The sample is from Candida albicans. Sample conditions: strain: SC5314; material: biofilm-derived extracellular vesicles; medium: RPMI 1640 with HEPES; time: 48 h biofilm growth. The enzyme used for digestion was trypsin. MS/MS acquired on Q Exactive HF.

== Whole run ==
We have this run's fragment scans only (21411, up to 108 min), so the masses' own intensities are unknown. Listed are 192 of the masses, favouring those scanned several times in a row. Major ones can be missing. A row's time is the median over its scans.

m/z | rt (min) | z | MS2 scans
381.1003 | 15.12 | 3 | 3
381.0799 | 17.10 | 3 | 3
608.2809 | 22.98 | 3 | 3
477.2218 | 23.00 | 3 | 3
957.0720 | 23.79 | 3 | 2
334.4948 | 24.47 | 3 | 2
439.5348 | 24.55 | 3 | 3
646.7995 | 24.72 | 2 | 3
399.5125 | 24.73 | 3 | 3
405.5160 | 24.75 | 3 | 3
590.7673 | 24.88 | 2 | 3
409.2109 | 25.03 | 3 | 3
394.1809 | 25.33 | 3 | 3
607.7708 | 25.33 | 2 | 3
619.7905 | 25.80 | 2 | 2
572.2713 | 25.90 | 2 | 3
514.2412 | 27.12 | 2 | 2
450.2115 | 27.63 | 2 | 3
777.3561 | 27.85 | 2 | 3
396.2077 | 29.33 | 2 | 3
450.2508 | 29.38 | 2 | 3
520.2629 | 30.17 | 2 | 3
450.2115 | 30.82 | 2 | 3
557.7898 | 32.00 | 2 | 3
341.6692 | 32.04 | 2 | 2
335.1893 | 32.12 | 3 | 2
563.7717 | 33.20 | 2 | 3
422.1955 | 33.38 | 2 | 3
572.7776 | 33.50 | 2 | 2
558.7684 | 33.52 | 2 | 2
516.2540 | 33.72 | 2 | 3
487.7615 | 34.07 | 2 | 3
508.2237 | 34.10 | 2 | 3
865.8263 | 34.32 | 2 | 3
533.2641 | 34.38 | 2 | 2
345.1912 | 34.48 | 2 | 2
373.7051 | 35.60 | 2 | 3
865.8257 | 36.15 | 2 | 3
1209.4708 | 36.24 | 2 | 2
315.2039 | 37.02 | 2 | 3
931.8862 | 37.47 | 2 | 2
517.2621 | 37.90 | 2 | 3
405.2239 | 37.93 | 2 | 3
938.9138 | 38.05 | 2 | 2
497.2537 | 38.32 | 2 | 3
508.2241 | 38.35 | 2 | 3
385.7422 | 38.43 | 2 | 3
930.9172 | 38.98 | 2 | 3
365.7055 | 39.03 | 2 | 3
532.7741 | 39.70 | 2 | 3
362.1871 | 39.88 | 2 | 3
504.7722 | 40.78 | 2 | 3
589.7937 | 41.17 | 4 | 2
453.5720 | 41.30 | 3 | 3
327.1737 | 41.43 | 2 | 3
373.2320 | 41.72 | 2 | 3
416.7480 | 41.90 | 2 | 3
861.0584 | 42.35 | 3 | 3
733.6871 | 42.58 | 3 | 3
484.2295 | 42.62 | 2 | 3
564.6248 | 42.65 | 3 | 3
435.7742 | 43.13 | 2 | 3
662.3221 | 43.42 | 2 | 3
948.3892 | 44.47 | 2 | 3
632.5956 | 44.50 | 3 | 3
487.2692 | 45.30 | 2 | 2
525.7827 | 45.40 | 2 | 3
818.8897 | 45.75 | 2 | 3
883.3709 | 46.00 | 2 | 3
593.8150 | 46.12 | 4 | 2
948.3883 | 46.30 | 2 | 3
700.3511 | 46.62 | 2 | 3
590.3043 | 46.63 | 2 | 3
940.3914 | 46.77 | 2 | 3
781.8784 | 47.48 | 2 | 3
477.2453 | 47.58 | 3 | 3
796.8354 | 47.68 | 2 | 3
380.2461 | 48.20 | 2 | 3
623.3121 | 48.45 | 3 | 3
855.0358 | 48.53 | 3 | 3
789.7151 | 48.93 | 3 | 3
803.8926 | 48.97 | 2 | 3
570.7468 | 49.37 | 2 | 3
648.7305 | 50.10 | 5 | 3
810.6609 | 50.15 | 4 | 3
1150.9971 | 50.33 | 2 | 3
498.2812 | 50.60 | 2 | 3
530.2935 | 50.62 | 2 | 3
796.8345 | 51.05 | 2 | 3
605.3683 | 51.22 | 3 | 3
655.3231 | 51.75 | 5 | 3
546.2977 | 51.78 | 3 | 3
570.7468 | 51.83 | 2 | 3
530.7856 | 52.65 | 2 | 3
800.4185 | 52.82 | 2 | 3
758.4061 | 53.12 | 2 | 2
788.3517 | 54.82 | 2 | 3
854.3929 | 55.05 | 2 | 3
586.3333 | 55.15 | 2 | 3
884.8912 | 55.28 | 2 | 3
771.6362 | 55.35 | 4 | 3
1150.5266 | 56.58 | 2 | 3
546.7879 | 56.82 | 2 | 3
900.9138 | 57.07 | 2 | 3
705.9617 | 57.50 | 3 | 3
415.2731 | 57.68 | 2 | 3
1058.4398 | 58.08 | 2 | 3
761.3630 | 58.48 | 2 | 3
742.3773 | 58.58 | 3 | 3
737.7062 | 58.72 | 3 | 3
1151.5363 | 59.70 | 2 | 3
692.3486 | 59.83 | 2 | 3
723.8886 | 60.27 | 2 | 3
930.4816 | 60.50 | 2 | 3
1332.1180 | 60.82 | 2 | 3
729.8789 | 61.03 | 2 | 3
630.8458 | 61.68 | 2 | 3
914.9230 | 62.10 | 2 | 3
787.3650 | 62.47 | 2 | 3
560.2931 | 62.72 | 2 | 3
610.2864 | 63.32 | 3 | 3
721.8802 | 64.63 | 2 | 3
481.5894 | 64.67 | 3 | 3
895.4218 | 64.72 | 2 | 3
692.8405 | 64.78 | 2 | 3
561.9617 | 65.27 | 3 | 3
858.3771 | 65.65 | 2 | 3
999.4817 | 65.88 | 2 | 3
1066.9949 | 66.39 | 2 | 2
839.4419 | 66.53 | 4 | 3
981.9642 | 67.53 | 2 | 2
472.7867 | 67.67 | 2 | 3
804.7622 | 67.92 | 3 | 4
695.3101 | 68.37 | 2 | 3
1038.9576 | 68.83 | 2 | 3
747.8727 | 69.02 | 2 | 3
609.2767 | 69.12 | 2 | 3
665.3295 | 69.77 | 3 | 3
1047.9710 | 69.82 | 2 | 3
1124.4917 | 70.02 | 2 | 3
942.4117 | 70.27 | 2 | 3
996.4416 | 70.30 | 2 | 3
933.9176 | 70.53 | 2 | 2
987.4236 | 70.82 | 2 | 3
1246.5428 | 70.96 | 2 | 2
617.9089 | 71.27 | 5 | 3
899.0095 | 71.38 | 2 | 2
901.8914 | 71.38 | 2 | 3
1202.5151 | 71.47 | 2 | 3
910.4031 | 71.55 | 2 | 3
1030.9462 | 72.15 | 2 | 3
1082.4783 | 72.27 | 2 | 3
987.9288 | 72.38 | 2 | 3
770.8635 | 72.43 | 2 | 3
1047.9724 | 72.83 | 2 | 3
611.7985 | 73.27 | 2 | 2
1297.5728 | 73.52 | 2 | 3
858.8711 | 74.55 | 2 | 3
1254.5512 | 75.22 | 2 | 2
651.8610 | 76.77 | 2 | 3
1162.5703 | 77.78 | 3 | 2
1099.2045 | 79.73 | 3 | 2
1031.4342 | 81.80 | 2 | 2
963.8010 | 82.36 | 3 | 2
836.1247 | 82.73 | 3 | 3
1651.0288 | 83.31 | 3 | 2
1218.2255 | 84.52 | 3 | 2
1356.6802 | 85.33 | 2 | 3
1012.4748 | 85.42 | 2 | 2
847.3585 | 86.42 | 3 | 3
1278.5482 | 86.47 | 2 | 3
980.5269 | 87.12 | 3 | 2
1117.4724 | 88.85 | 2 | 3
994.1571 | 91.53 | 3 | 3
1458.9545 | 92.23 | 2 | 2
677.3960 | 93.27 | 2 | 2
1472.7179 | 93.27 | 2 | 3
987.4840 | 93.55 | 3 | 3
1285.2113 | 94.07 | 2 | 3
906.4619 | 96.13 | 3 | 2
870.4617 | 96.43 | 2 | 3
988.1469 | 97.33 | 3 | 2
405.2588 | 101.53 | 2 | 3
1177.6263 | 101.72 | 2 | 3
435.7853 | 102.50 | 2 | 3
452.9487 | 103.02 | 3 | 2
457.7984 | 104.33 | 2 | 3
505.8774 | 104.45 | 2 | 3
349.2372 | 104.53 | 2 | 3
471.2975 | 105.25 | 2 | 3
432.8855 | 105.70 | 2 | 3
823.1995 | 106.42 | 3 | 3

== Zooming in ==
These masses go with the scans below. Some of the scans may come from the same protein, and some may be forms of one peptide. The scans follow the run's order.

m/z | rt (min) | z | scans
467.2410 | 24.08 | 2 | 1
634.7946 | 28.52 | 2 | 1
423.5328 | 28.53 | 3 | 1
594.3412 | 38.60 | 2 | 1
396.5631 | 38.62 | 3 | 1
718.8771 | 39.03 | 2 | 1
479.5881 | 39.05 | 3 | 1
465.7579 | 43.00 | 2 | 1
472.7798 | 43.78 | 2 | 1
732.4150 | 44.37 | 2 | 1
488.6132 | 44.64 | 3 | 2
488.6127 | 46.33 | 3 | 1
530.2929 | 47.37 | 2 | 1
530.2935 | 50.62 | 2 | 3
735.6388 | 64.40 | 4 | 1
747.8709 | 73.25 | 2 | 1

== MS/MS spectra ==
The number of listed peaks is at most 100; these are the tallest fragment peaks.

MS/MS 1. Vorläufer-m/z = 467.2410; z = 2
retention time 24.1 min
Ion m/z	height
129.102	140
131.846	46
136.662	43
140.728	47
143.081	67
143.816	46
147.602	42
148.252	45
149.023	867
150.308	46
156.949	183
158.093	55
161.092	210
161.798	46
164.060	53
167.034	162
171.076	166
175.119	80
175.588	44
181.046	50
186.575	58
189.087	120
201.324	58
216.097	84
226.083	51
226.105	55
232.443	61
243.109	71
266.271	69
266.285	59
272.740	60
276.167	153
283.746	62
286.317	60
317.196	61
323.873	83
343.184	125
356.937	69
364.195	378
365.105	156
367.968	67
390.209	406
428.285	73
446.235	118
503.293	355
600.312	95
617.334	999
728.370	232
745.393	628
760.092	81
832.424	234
Peak identities:
  175.119 y1 +R
  276.167 y2 +T
  390.209 y3 +N
  503.293 y4 +L
  617.334 y5 +N
  745.393 y6 +Q
  832.424 y7 +S
  189.087 b2 +TS
  158.093 y1-NH3
  600.312 y5-NH3
  728.370 y6-NH3
  364.195 y6-H2O++
  171.076 b2-H2O
  161.092 a2
  216.097 int(SQ)
  243.109 int(QN)
Proposed sequence: TSQNLNTR
Match confidence: near certain
From: Secreted aspartic protease 5 (SAP5, P43094)

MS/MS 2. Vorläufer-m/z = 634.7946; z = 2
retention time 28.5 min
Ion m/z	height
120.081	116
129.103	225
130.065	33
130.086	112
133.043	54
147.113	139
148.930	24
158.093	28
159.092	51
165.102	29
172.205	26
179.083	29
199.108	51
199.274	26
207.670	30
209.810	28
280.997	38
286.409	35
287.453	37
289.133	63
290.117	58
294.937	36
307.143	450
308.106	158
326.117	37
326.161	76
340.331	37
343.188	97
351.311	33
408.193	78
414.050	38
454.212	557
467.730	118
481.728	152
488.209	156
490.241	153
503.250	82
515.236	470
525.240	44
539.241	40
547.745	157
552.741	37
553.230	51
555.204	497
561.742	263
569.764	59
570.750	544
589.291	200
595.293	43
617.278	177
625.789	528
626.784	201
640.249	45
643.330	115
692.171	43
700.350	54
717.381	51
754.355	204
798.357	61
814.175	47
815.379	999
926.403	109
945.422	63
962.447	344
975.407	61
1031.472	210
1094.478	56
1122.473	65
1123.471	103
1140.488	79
Peak identities:
  147.113 y1 +K
  307.143 y2 +C[Carbamidomethyl]
  454.212 y3 +F
  754.355 y6 +KGD
  926.403 y8 +GD
  343.188 b2 +WR
  515.236 b4 +GD
  643.330 b5 +K
  700.350 b6 +G
  815.379 b7 +D
  408.193 b7++
  962.447 b8 +F
  481.728 b8++
  1122.473 b9 +C[Carbamidomethyl]
  561.742 b9++
  129.103 y1-H2O
  130.086 y1-NH3
  289.133 y2-H2O
  290.117 y2-NH3
  326.161 b2-NH3
  798.357 b7-NH3
  945.422 b8-NH3
  552.741 b9-H2O++
  553.230 b9-NH3++
  1094.478 a9
  625.789 precursor-H2O++
  308.106 int(FC[Carbamidomethyl])
  120.081 imm F
  133.043 imm C(cam)
  159.092 imm W
Proposed sequence: WRGDKGDFC[Carbamidomethyl]K
Match confidence: near certain
From: Secreted aspartic protease 5 (SAP5, P43094)

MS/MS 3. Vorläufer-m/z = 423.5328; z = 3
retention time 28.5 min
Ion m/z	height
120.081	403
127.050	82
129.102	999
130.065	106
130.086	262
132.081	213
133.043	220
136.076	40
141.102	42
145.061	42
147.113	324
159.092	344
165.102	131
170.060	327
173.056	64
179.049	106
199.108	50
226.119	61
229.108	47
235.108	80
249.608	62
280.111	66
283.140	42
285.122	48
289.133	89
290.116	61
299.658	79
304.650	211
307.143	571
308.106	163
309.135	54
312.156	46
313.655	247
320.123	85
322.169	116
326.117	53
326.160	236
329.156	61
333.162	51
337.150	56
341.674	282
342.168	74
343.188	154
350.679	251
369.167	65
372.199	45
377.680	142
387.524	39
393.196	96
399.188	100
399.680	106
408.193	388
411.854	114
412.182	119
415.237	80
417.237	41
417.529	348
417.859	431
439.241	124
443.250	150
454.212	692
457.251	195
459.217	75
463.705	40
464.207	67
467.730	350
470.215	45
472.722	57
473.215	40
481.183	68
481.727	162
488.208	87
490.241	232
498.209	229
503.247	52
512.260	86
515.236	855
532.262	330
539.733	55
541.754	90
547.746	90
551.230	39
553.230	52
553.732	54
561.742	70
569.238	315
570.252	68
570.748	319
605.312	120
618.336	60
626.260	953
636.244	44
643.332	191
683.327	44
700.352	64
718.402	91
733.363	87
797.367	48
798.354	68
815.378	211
Same neutral mass as scan 2, at another charge and at about the same time. The peaks in common include that scan's b6, b7, b7++, b8++, b9++, y1, y2 and y3.
Peak identities:
  147.113 y1 +K
  307.143 y2 +C[Carbamidomethyl]
  454.212 y3 +F
  569.238 y4 +D
  285.122 y4++
  626.260 y5 +G
  377.680 y6++ +K
  463.705 y8++ +GD
  541.754 y9++ +R
  343.188 b2 +WR
  515.236 b4 +GD
  643.332 b5 +K
  322.169 b5++
  700.352 b6 +G
  350.679 b6++
  815.378 b7 +D
  408.193 b7++
  481.727 b8++ +F
  561.742 b9++ +C[Carbamidomethyl]
  129.102 y1-H2O
  130.086 y1-NH3
  289.133 y2-H2O
  290.116 y2-NH3
  551.230 y4-H2O
  369.167 y6-NH3++
  326.160 b2-NH3
  498.209 b4-NH3
  249.608 b4-NH3++
  313.655 b5-NH3++
  683.327 b6-NH3
  341.674 b6-H2O++
  342.168 b6-NH3++
  797.367 b7-H2O
  798.354 b7-NH3
  399.188 b7-H2O++
  399.680 b7-NH3++
  472.722 b8-H2O++
  473.215 b8-NH3++
  553.230 b9-NH3++
  417.529 precursor-H2O+++
  417.859 precursor-NH3+++
  145.061 int(GD-CO)
  173.056 int(GD)
  280.111 int(FC[Carbamidomethyl]-CO)
  308.106 int(FC[Carbamidomethyl])
  320.123 int(GDF)
  329.156 int(RGD)
  457.251 int(RGDK)
  120.081 imm F
  133.043 imm C(cam)
  159.092 imm W
  553.732 b9-NH3++ isotope
Proposed sequence: WRGDKGDFC[Carbamidomethyl]K
Match confidence: near certain
From: Secreted aspartic protease 5 (SAP5, P43094)

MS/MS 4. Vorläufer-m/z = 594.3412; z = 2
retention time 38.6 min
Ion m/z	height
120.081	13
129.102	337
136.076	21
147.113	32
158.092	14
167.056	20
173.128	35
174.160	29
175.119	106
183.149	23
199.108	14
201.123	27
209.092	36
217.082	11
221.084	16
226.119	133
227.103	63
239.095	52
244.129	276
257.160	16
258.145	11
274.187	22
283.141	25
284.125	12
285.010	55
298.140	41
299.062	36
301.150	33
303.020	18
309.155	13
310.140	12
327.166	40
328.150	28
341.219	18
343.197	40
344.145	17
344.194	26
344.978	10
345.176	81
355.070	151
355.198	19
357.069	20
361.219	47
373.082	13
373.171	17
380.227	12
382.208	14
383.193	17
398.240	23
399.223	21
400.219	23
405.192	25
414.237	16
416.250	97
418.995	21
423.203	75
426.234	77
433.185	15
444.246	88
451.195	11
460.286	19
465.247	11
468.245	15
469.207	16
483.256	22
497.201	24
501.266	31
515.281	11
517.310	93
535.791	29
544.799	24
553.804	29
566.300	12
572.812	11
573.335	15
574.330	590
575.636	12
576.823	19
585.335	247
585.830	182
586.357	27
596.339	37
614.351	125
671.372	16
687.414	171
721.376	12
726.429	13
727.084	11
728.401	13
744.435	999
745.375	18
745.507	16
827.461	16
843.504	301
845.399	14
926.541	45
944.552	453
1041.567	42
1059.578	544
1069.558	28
Peak identities:
  175.119 y1 +R
  274.187 y2 +V
  361.219 y3 +S
  460.286 y4 +V
  517.310 y5 +G
  574.330 y6 +G
  687.414 y7 +I
  744.435 y8 +G
  843.504 y9 +V
  944.552 y10 +T
  1059.578 y11 +D
  244.129 b2 +KD
  345.176 b3 +T
  444.246 b4 +V
  501.266 b5 +G
  614.351 b6 +I
  671.372 b7 +G
  827.461 b9 +GV
  414.237 b9++
  158.092 y1-NH3
  257.160 y2-NH3
  344.194 y3-NH3
  726.429 y8-H2O
  926.541 y10-H2O
  1041.567 y11-H2O
  226.119 b2-H2O
  227.103 b2-NH3
  327.166 b3-H2O
  328.150 b3-NH3
  426.234 b4-H2O
  483.256 b5-H2O
  596.339 b6-H2O
  416.250 a4
  586.357 a6
  585.335 precursor-H2O++
  585.830 precursor-NH3++
  173.128 int(TV-CO)
  201.123 int(TV)
  217.082 int(DT)
  258.145 int(TVG)
  301.150 int(GGVS)
  343.197 int(GVSV)
  373.171 int(DTVG)
Proposed sequence: KDTVGIGGVSVR
Match confidence: near certain
From: Secreted aspartic protease 5 (SAP5, P43094)

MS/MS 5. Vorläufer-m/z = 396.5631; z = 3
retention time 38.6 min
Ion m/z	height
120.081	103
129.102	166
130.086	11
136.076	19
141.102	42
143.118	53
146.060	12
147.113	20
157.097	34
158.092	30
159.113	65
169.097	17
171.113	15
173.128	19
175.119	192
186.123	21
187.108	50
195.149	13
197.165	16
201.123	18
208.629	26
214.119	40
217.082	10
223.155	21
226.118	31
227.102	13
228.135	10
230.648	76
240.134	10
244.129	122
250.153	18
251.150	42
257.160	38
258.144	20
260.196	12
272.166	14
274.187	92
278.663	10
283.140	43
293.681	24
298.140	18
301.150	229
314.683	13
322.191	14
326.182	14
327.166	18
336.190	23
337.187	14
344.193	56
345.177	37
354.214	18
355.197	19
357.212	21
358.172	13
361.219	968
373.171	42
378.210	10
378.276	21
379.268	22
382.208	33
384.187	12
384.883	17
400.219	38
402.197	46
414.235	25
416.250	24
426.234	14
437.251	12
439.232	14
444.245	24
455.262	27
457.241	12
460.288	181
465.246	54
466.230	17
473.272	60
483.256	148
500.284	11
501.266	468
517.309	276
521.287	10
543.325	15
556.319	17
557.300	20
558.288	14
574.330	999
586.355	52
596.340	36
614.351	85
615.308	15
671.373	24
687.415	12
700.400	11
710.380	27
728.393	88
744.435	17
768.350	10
The same neutral mass as scan 4, in a different charge state and at about the same time. The peaks in common include that scan's y1, y2, y3, y4, y5, y6, y7 and y8.
Peak identities:
  175.119 y1 +R
  274.187 y2 +V
  361.219 y3 +S
  460.288 y4 +V
  230.648 y4++
  517.309 y5 +G
  574.330 y6 +G
  687.415 y7 +I
  744.435 y8 +G
  244.129 b2 +KD
  345.177 b3 +T
  444.245 b4 +V
  501.266 b5 +G
  614.351 b6 +I
  671.373 b7 +G
  336.190 b7++
  728.393 b8 +G
  414.235 b9++ +V
  158.092 y1-NH3
  257.160 y2-NH3
  344.193 y3-NH3
  500.284 y5-NH3
  250.153 y5-H2O++
  556.319 y6-H2O
  557.300 y6-NH3
  278.663 y6-H2O++
  521.287 y11-H2O++
  226.118 b2-H2O
  227.102 b2-NH3
  327.166 b3-H2O
  426.234 b4-H2O
  483.256 b5-H2O
  596.340 b6-H2O
  710.380 b8-H2O
  416.250 a4
  473.272 a5
  586.355 a6
  700.400 a8
  129.102 int(VG-CO)
  143.118 int(GI-CO)
  157.097 int(VG)
  159.113 int(VS-CO)
  169.097 int(VS-H2O)
  171.113 int(GI)
  173.128 int(TV-CO)
  187.108 int(VS)
  201.123 int(TV)
  214.119 int(GGV)
  217.082 int(DT)
  228.135 int(GIG)
  240.134 int(TVG-H2O)
  258.144 int(TVG)
  301.150 int(GGVS)
  373.171 int(DTVG)
Proposed sequence: KDTVGIGGVSVR
Match confidence: near certain
From: Secreted aspartic protease 5 (SAP5, P43094)

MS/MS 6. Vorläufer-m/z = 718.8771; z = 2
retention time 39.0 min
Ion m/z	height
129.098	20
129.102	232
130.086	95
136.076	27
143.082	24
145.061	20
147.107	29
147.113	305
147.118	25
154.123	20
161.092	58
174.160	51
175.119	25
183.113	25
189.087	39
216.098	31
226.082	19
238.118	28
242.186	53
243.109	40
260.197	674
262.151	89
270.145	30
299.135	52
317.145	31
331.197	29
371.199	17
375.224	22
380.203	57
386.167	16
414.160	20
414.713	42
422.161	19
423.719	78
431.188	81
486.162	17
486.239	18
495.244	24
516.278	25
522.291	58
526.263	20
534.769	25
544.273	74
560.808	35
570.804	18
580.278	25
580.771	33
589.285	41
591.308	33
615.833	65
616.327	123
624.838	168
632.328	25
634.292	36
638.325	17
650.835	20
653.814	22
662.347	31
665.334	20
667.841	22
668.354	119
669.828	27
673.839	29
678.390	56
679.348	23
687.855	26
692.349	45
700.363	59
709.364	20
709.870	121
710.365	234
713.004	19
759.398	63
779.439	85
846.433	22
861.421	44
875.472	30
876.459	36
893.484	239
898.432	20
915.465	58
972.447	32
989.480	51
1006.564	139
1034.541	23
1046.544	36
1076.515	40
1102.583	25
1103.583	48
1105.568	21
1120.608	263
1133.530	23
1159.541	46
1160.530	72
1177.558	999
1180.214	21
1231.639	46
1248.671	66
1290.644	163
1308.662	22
Against scan 1, the neutral mass is about 503.27 Da heavier. Recurring here: scan 1's b2. Shifted by that mass: scan 1's y1 to 678.390 (y5 here), y2 to 779.439 (y6 here), y3 to 893.484 (y7 here), y4 to 1006.564 (y8 here), y5 to 1120.608 (y9 here).
Peak identities:
  147.113 y1 +K
  260.197 y2 +I
  375.224 y3 +D
  522.291 y4 +F
  678.390 y5 +R
  779.439 y6 +T
  893.484 y7 +N
  1006.564 y8 +L
  1120.608 y9 +N
  560.808 y9++
  1248.671 y10 +Q
  624.838 y10++
  668.354 y11++ +S
  189.087 b2 +TS
  317.145 b3 +Q
  431.188 b4 +N
  544.273 b5 +L
  915.465 b8 +NTR
  1177.558 b10 +FD
  589.285 b10++
  1290.644 b11 +I
  129.102 y1-H2O
  130.086 y1-NH3
  242.186 y2-H2O
  875.472 y7-H2O
  876.459 y7-NH3
  1103.583 y9-NH3
  1231.639 y10-NH3
  615.833 y10-H2O++
  616.327 y10-NH3++
  299.135 b3-H2O
  414.160 b4-NH3
  526.263 b5-H2O
  898.432 b8-NH3
  1159.541 b10-H2O
  1160.530 b10-NH3
  580.278 b10-H2O++
  580.771 b10-NH3++
  161.092 a2
  516.278 a5
  709.870 precursor-H2O++
  710.365 precursor-NH3++
  216.098 int(SQ)
  243.109 int(QN)
Proposed sequence: TSQNLNTRFDIK
Match confidence: near certain
From: Secreted aspartic protease 5 (SAP5, P43094)

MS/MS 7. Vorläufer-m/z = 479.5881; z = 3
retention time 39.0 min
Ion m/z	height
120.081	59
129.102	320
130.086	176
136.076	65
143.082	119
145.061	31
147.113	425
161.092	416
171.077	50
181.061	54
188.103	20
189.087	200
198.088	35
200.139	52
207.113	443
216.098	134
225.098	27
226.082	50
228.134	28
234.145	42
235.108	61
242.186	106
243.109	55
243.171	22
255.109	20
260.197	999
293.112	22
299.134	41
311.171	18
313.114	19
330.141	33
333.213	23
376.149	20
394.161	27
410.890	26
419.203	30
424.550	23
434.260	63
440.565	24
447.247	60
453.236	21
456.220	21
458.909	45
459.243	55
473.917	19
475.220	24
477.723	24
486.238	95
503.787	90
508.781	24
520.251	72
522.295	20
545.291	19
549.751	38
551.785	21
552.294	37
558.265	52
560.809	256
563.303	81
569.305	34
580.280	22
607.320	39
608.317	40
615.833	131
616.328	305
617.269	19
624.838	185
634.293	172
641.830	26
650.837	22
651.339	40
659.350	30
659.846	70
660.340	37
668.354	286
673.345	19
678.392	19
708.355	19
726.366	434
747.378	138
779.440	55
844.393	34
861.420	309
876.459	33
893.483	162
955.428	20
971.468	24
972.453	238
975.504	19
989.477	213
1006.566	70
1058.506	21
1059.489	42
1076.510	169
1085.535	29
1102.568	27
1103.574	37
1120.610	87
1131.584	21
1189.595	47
The same neutral mass as scan 6, in a different charge state and at about the same time. Shared peaks include scan 6's y5, y6, y7, y8, y9, y9++, y10++ and y11++.
Peak identities:
  147.113 y1 +K
  260.197 y2 +I
  522.295 y4 +FD
  678.392 y5 +R
  779.440 y6 +T
  893.483 y7 +N
  447.247 y7++
  1006.566 y8 +L
  503.787 y8++
  1120.610 y9 +N
  560.809 y9++
  624.838 y10++ +Q
  668.354 y11++ +S
  189.087 b2 +TS
  129.102 y1-H2O
  130.086 y1-NH3
  242.186 y2-H2O
  243.171 y2-NH3
  876.459 y7-NH3
  1103.574 y9-NH3
  552.294 y9-NH3++
  615.833 y10-H2O++
  616.328 y10-NH3++
  659.350 y11-H2O++
  659.846 y11-NH3++
  171.077 b2-H2O
  299.134 b3-H2O
  580.280 b10-H2O++
  161.092 a2
  473.917 precursor-NH3+++
  188.103 int(SQ-CO)
  198.088 int(SQ-H2O)
  200.139 int(NL-CO)
  216.098 int(SQ)
  228.134 int(NL)
  243.109 int(QN)
  330.141 int(SQN)
  419.203 int(RFD)
  520.251 int(TRFD)
  120.081 imm F
Proposed sequence: TSQNLNTRFDIK
Match confidence: near certain
From: Secreted aspartic protease 5 (SAP5, P43094)

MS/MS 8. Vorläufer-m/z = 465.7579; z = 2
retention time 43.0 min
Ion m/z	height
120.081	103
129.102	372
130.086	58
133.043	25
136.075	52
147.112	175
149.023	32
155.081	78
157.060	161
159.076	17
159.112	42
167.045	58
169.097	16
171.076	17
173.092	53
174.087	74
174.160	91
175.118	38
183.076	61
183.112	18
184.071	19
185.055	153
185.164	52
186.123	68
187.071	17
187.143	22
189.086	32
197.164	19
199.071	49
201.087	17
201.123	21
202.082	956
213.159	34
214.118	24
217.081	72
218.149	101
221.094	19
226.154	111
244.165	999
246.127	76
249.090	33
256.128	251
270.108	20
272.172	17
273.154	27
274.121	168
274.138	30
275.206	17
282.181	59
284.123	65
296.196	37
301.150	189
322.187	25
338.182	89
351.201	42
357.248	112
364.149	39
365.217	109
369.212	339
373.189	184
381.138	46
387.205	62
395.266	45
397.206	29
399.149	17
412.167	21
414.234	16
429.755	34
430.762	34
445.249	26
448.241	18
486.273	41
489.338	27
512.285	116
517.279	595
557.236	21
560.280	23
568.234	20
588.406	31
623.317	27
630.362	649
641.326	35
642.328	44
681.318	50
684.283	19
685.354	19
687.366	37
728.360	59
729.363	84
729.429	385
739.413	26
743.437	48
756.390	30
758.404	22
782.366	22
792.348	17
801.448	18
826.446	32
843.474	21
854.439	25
Peak identities:
  147.112 y1 +K
  244.165 y2 +P
  357.248 y3 +I
  517.279 y4 +C[Carbamidomethyl]
  630.362 y5 +I
  729.429 y6 +V
  365.217 y6++
  843.474 y7 +N
  202.082 b2 +SN
  301.150 b3 +V
  414.234 b4 +I
  129.102 y1-H2O
  130.086 y1-NH3
  226.154 y2-H2O
  826.446 y7-NH3
  184.071 b2-H2O
  185.055 b2-NH3
  284.123 b3-NH3
  397.206 b4-NH3
  557.236 b5-NH3
  174.087 a2
  273.154 a3
  185.164 int(VI-CO)
  186.123 int(NV-CO)
  213.159 int(VI)
  214.118 int(NV)
  246.127 int(IC[Carbamidomethyl]-CO)
  274.121 int(IC[Carbamidomethyl])
  373.189 int(VIC[Carbamidomethyl])
  387.205 int(IC[Carbamidomethyl]I)
  486.273 int(VIC[Carbamidomethyl]I)
  133.043 imm C(cam)
Proposed sequence: SNVIC[Carbamidomethyl]IPK
Match confidence: near certain
From: Secreted aspartic protease 5 (SAP5, P43094)

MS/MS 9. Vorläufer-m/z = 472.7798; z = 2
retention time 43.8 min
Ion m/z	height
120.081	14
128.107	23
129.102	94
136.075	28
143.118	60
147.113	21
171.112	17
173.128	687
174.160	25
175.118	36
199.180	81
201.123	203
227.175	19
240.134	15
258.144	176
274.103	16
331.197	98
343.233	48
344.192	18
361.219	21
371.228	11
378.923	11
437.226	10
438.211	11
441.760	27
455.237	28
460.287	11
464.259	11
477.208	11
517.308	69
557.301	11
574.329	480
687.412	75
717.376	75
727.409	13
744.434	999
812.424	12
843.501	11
Against scan 5, the neutral mass is about 243.12 Da lighter. Recurring here: scan 5's y1, y3, y4, y5, y6, y7 and y8. Moved by the same mass: scan 5's b4 to 201.123 (b2 here), b5 to 258.144 (b3 here), b6 to 371.228 (b4 here).
Peak identities:
  175.118 y1 +R
  361.219 y3 +SV
  460.287 y4 +V
  517.308 y5 +G
  574.329 y6 +G
  687.412 y7 +I
  744.434 y8 +G
  843.501 y9 +V
  201.123 b2 +TV
  258.144 b3 +G
  371.228 b4 +I
  344.192 y3-NH3
  557.301 y6-NH3
  727.409 y8-NH3
  240.134 b3-H2O
  173.128 a2
  343.233 a4
  143.118 int(GI-CO)
  171.112 int(GI)
Proposed sequence: TVGIGGVSVR
Match confidence: near certain
From: Secreted aspartic protease 5 (SAP5, P43094) (or a close relative)

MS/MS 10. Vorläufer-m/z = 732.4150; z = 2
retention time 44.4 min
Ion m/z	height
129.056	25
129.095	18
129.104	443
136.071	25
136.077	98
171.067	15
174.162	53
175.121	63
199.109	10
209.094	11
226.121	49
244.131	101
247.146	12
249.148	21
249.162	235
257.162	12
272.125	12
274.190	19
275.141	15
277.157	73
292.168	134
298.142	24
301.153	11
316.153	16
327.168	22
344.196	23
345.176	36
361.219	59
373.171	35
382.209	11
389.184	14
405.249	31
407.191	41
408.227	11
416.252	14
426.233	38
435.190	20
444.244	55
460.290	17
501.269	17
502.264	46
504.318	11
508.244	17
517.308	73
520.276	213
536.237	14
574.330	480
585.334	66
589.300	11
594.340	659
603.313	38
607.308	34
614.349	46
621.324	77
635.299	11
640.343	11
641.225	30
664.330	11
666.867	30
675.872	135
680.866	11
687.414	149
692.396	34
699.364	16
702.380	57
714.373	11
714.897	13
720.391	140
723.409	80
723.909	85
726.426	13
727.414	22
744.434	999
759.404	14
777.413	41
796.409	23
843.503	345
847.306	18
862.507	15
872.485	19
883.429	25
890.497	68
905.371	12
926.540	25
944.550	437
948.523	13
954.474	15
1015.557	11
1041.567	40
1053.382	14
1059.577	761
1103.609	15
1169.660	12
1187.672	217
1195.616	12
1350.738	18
Against scan 4, the neutral mass is about 276.15 Da heavier. Shared peaks include that scan's y4, y5, y6, y7, y8, y9, y10 and y11. Shifted by that mass: that scan's b2 to 520.276 (b4 here), b3 to 621.324 (b5 here), b4 to 720.391 (b6 here), b5 to 777.413 (b7 here), b6 to 890.497 (b8 here).
Peak identities:
  175.121 y1 +R
  274.190 y2 +V
  361.219 y3 +S
  460.290 y4 +V
  517.308 y5 +G
  574.330 y6 +G
  687.414 y7 +I
  744.434 y8 +G
  843.503 y9 +V
  944.550 y10 +T
  1059.577 y11 +D
  1187.672 y12 +K
  594.340 y12++
  1350.738 y13 +Y
  675.872 y13++
  277.157 b2 +LY
  405.249 b3 +K
  520.276 b4 +D
  621.324 b5 +T
  720.391 b6 +V
  777.413 b7 +G
  890.497 b8 +I
  1103.609 b11 +GGV
  257.162 y2-NH3
  344.196 y3-NH3
  726.426 y8-H2O
  727.414 y8-NH3
  926.540 y10-H2O
  1041.567 y11-H2O
  1169.660 y12-H2O
  585.334 y12-H2O++
  666.867 y13-H2O++
  502.264 b4-H2O
  603.313 b5-H2O
  702.380 b6-H2O
  759.404 b7-H2O
  872.485 b8-H2O
  249.162 a2
  692.396 a6
  862.507 a8
  723.409 precursor-H2O++
  292.168 int(YK)
  301.153 int(GGVS)
  327.168 int(KDT-H2O)
  345.176 int(KDT)
  373.171 int(DTVG)
  407.191 int(YKD)
  444.244 int(KDTV)
  136.077 imm Y
  723.909 precursor-H2O++ isotope
Proposed sequence: LYKDTVGIGGVSVR
Match confidence: near certain
From: Secreted aspartic protease 5 (SAP5, P43094)

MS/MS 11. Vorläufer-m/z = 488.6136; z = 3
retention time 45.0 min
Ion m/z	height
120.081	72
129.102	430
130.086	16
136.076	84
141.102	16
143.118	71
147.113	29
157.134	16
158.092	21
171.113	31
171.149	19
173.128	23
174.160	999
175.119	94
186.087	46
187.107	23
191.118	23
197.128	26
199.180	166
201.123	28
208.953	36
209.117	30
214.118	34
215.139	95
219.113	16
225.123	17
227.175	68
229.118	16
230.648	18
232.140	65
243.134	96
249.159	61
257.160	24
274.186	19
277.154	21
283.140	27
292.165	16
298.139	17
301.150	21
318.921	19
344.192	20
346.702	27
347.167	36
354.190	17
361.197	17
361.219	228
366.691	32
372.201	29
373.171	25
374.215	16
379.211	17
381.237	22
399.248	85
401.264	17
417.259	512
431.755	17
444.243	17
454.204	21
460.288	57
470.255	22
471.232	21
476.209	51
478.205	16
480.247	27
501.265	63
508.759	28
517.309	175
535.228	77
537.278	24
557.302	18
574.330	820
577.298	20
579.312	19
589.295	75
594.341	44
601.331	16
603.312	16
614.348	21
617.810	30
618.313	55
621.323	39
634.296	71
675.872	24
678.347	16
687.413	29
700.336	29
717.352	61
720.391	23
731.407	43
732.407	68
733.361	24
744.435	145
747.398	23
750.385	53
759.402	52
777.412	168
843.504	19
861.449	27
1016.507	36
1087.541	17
The same neutral mass as scan 10, at another charge. The peaks in common include scan 10's y4, y5, y6, y7, y8, y9, y12++ and y13++.
Peak identities:
  175.119 y1 +R
  274.186 y2 +V
  361.219 y3 +S
  460.288 y4 +V
  230.648 y4++
  517.309 y5 +G
  574.330 y6 +G
  687.413 y7 +I
  744.435 y8 +G
  843.504 y9 +V
  594.341 y12++ +KDT
  675.872 y13++ +Y
  277.154 b2 +LY
  621.323 b5 +KDT
  720.391 b6 +V
  777.412 b7 +G
  158.092 y1-NH3
  257.160 y2-NH3
  344.192 y3-NH3
  557.302 y6-NH3
  603.312 b5-H2O
  759.402 b7-H2O
  249.159 a2
  214.118 int(GGV)
  301.150 int(GGVS)
  373.171 int(DTVG)
  444.243 int(KDTV)
  136.076 imm Y
Proposed sequence: LYKDTVGIGGVSVR
Match confidence: near certain
From: Secreted aspartic protease 5 (SAP5, P43094)

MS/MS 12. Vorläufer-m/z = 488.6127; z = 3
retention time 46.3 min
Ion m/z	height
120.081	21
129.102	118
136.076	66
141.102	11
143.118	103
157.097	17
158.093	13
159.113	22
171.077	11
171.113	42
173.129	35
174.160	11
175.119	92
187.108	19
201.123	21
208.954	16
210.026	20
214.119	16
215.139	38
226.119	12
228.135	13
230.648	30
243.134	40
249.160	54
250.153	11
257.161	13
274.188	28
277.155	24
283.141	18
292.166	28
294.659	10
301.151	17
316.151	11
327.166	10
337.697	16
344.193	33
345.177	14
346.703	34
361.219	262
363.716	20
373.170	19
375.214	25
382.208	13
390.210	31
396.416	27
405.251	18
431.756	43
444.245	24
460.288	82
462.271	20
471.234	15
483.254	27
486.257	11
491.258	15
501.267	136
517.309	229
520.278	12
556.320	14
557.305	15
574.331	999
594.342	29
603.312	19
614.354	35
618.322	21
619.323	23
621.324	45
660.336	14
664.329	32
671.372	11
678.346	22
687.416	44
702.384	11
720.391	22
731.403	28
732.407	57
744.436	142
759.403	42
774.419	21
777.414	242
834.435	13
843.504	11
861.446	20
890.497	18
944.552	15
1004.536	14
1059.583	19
Same neutral mass as scan 10, in a different charge state, but 2 min later. Shared peaks include scan 10's y5, y6, y7, y8, y9, y10, y11 and y12++.
Peak identities:
  175.119 y1 +R
  274.188 y2 +V
  361.219 y3 +S
  460.288 y4 +V
  230.648 y4++
  517.309 y5 +G
  574.331 y6 +G
  687.416 y7 +I
  744.436 y8 +G
  843.504 y9 +V
  944.552 y10 +T
  1059.583 y11 +D
  594.342 y12++ +K
  277.155 b2 +LY
  405.251 b3 +K
  520.278 b4 +D
  621.324 b5 +T
  720.391 b6 +V
  777.414 b7 +G
  890.497 b8 +I
  1004.536 b10 +GG
  158.093 y1-NH3
  257.161 y2-NH3
  344.193 y3-NH3
  250.153 y5-H2O++
  556.320 y6-H2O
  557.305 y6-NH3
  363.716 y8-H2O++
  603.312 b5-H2O
  702.384 b6-H2O
  759.403 b7-H2O
  249.160 a2
  129.102 int(VG-CO)
  143.118 int(GI-CO)
  157.097 int(VG)
  159.113 int(VS-CO)
  171.113 int(GI)
  173.129 int(TV-CO)
  187.108 int(VS)
  201.123 int(TV)
  214.119 int(GGV)
  228.135 int(GIG)
  292.166 int(YK)
  301.151 int(GGVS)
  316.151 int(DTV)
  327.166 int(KDT-H2O)
  345.177 int(KDT)
  373.170 int(DTVG)
  444.245 int(KDTV)
  136.076 imm Y
Proposed sequence: LYKDTVGIGGVSVR
Match confidence: near certain
From: Secreted aspartic protease 5 (SAP5, P43094)

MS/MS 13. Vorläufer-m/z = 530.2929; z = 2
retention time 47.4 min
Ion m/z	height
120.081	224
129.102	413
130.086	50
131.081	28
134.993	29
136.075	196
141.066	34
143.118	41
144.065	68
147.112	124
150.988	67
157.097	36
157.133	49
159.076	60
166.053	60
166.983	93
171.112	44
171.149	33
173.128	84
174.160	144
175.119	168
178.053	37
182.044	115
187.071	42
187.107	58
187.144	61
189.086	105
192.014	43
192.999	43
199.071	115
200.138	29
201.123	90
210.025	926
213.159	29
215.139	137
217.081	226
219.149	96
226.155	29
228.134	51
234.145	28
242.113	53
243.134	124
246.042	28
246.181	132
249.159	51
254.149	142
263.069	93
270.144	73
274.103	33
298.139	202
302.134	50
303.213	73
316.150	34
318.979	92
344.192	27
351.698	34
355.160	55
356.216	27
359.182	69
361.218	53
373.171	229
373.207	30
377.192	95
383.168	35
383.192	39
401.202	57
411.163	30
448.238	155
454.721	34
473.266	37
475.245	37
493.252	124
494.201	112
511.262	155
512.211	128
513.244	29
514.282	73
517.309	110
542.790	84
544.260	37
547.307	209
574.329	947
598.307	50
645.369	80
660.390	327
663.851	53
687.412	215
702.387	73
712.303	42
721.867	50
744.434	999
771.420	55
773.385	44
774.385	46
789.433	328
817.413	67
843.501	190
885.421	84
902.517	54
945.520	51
Compared with scan 9, the neutral mass is about 115.03 Da heavier. Shared peaks include that scan's y1, y3, y5, y6, y7, y8 and y9. Moved by the same mass: scan 9's b2 to 316.150 (b3 here), b3 to 373.171 (b4 here).
Peak identities:
  175.119 y1 +R
  361.218 y3 +SV
  517.309 y5 +GV
  574.329 y6 +G
  687.412 y7 +I
  744.434 y8 +G
  843.501 y9 +V
  217.081 b2 +DT
  316.150 b3 +V
  373.171 b4 +G
  344.192 y3-NH3
  199.071 b2-H2O
  298.139 b3-H2O
  355.160 b4-H2O
  189.086 a2
  228.134 int(GIG)
Proposed sequence: DTVGIGGVSVR
Match confidence: near certain
From: Secreted aspartic protease 5 (SAP5, P43094) (or a close relative)

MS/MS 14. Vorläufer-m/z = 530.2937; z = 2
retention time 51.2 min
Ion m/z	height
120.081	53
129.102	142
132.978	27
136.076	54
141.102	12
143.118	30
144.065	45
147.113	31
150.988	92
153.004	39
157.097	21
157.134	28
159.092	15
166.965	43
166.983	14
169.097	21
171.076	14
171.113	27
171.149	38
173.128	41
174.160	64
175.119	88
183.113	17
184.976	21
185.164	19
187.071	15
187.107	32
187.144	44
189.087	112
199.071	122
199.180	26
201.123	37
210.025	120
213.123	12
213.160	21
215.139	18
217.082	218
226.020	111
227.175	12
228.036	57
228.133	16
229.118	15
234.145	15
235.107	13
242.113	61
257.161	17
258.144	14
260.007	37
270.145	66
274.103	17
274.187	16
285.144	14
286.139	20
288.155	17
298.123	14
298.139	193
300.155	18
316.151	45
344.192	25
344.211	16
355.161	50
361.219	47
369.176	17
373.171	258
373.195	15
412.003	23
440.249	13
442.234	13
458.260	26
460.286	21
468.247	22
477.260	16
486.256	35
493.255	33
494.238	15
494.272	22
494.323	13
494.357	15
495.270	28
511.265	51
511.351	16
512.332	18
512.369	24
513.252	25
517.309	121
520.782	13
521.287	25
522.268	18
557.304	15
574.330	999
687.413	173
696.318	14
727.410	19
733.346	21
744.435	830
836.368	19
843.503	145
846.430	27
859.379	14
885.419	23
Same precursor as scan 13, but 4 min later. Shared peaks include scan 13's b4, y1, y3, y5, y6, y7, y8 and y9.
Peak identities:
  175.119 y1 +R
  274.187 y2 +V
  361.219 y3 +S
  460.286 y4 +V
  517.309 y5 +G
  574.330 y6 +G
  687.413 y7 +I
  344.211 y7++
  744.435 y8 +G
  843.503 y9 +V
  217.082 b2 +DT
  316.151 b3 +V
  373.171 b4 +G
  486.256 b5 +I
  257.161 y2-NH3
  344.192 y3-NH3
  557.304 y6-NH3
  727.410 y8-NH3
  199.071 b2-H2O
  298.139 b3-H2O
  355.161 b4-H2O
  468.247 b5-H2O
  189.087 a2
  288.155 a3
  458.260 a5
  521.287 precursor-H2O++
  129.102 int(VG-CO)
  143.118 int(GI-CO)
  157.097 int(VG)
  169.097 int(VS-H2O)
  171.113 int(GI)
  173.128 int(TV-CO)
  183.113 int(TV-H2O)
  187.107 int(VS)
  201.123 int(TV)
  228.133 int(GIG)
  258.144 int(TVG)
Proposed sequence: DTVGIGGVSVR
Match confidence: near certain
From: Secreted aspartic protease 5 (SAP5, P43094) (or a close relative)

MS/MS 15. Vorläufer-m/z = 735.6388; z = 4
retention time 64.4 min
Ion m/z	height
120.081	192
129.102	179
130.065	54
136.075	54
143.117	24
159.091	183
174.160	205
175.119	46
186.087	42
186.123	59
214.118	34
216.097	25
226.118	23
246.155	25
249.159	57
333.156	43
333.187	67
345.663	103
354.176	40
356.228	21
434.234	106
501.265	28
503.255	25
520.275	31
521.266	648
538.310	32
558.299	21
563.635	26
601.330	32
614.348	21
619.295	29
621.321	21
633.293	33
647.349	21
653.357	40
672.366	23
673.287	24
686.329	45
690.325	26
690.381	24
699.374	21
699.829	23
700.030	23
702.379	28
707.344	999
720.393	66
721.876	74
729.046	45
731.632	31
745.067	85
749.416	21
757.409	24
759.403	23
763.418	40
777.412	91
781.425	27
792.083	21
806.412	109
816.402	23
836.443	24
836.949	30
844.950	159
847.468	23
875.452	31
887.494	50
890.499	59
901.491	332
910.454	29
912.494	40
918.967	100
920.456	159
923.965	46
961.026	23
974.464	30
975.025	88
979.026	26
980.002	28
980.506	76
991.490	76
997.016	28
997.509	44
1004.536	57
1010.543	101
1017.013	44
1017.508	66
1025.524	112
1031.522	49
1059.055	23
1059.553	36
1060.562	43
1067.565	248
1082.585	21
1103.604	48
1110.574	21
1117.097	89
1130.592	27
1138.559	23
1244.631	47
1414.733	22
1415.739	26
Compared with scan 11, this peptide measures about 1475.71 Da heavier. The peaks in common include that scan's b5, b6, b7 and y1.
Peak identities:
  175.119 y1 +R
  246.155 y2 +A
  333.187 y3 +S
  434.234 y4 +T
  521.266 y5 +S
  707.344 y6 +W
  354.176 y6++
  806.412 y7 +V
  920.456 y8 +N
  991.490 y9 +A
  1138.559 y10 +F
  875.452 y15++
  918.967 y16++ +S
  997.016 y18++ +GV
  1025.524 y19++ +G
  1110.574 y21++ +GI
  520.275 b4
  621.321 b5 +T
  720.393 b6 +V
  777.412 b7 +G
  890.499 b8 +I
  1004.536 b10 +GG
  1103.604 b11 +V
  844.950 b16++
  563.635 b16+++
  901.491 b17++ +L
  601.330 b17+++
  975.025 b18++ +F
  1010.543 b19++ +A
  1067.565 b20++ +N
  1117.097 b21++ +V
  745.067 b21+++
  690.325 y6-NH3
  345.663 y6-NH3++
  974.464 y9-NH3
  910.454 y16-NH3++
  1017.013 y19-NH3++
  702.379 b6-H2O
  759.403 b7-H2O
  836.443 b16-NH3++
  1059.055 b20-NH3++
  249.159 a2
  749.416 a7
  186.087 int(AN)
  186.123 int(NV-CO)
  214.118 int(NV)
  333.156 int(FAN)
  120.081 imm F
  136.075 imm Y
  159.091 imm W
  836.949 b16-NH3++ isotope
  1017.508 y19-NH3++ isotope
  1059.553 b20-NH3++ isotope
Proposed sequence: LYKDTVGIGGVSVRDQLFANVWSTSAR
Match confidence: near certain
From: Secreted aspartic protease 5 (SAP5, P43094)

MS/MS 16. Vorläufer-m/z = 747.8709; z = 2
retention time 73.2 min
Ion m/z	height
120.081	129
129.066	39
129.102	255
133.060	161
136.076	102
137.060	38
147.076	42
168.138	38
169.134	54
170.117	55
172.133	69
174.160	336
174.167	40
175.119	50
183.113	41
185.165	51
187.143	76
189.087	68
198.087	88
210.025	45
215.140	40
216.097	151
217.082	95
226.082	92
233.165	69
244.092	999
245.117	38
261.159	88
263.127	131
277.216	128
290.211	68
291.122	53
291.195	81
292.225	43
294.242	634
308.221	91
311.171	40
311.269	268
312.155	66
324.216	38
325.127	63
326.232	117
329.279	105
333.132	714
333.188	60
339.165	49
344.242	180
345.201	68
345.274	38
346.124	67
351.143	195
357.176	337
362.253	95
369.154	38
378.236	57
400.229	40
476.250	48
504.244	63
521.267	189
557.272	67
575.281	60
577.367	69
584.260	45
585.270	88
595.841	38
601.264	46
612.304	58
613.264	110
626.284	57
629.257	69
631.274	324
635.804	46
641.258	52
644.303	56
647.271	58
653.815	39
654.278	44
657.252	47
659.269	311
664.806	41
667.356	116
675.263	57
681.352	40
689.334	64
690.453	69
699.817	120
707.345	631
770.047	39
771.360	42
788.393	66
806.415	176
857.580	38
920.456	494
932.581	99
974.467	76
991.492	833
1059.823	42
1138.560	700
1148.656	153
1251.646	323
Compared with scan 15, the neutral mass is about 1444.80 Da lighter. The peaks in common include that scan's y1, y3, y5, y6, y7, y8, y9 and y10.
Peak identities:
  175.119 y1 +R
  333.188 y3 +SA
  521.267 y5 +ST
  707.345 y6 +W
  806.415 y7 +V
  920.456 y8 +N
  991.492 y9 +A
  1138.560 y10 +F
  1251.646 y11 +L
  244.092 b2 +DQ
  357.176 b3 +L
  504.244 b4 +F
  575.281 b5 +A
  788.393 b7 +NV
  974.467 b8 +W
  681.352 y12-H2O++
  226.082 b2-H2O
  339.165 b3-H2O
  557.272 b5-H2O
  771.360 b7-NH3
  216.097 a2
  476.250 a4
  189.087 int(ST)
  233.165 int(LF-CO)
  261.159 int(LF)
  120.081 imm F
Proposed sequence: DQLFANVWSTSAR
Match confidence: near certain
From: Secreted aspartic protease 5 (SAP5, P43094)

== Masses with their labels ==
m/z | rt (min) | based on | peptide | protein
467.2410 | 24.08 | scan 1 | TSQNLNTR | SAP5
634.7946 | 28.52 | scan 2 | WRGDKGDFC[Carbamidomethyl]K | SAP5
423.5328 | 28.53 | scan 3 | WRGDKGDFC[Carbamidomethyl]K | SAP5
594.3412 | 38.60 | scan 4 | KDTVGIGGVSVR | SAP5
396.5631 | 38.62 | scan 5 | KDTVGIGGVSVR | SAP5
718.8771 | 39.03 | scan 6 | TSQNLNTRFDIK | SAP5
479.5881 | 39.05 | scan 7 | TSQNLNTRFDIK | SAP5
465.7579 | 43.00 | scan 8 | SNVIC[Carbamidomethyl]IPK | SAP5
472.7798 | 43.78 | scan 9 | TVGIGGVSVR | SAP5 (or a close relative)
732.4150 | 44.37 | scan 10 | LYKDTVGIGGVSVR | SAP5
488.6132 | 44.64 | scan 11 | LYKDTVGIGGVSVR | SAP5
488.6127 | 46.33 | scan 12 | LYKDTVGIGGVSVR | SAP5
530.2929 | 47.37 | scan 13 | DTVGIGGVSVR | SAP5 (or a close relative)
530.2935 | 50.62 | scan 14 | DTVGIGGVSVR | SAP5 (or a close relative)
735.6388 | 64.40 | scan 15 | LYKDTVGIGGVSVRDQLFANVWSTSAR | SAP5
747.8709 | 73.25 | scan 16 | DQLFANVWSTSAR | SAP5

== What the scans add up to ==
- Scans 1, 2, 3, 4, 5, 6, 7, 8, 9, 10, 11, 12, 13, 14, 15 and 16: 10 peptides of Secreted aspartic protease 5 (SAP5, P43094). These scans cover residues 119-136, 148-159 and 170-196 of its 418 residues. 2 of the peptides could also come from a close relative.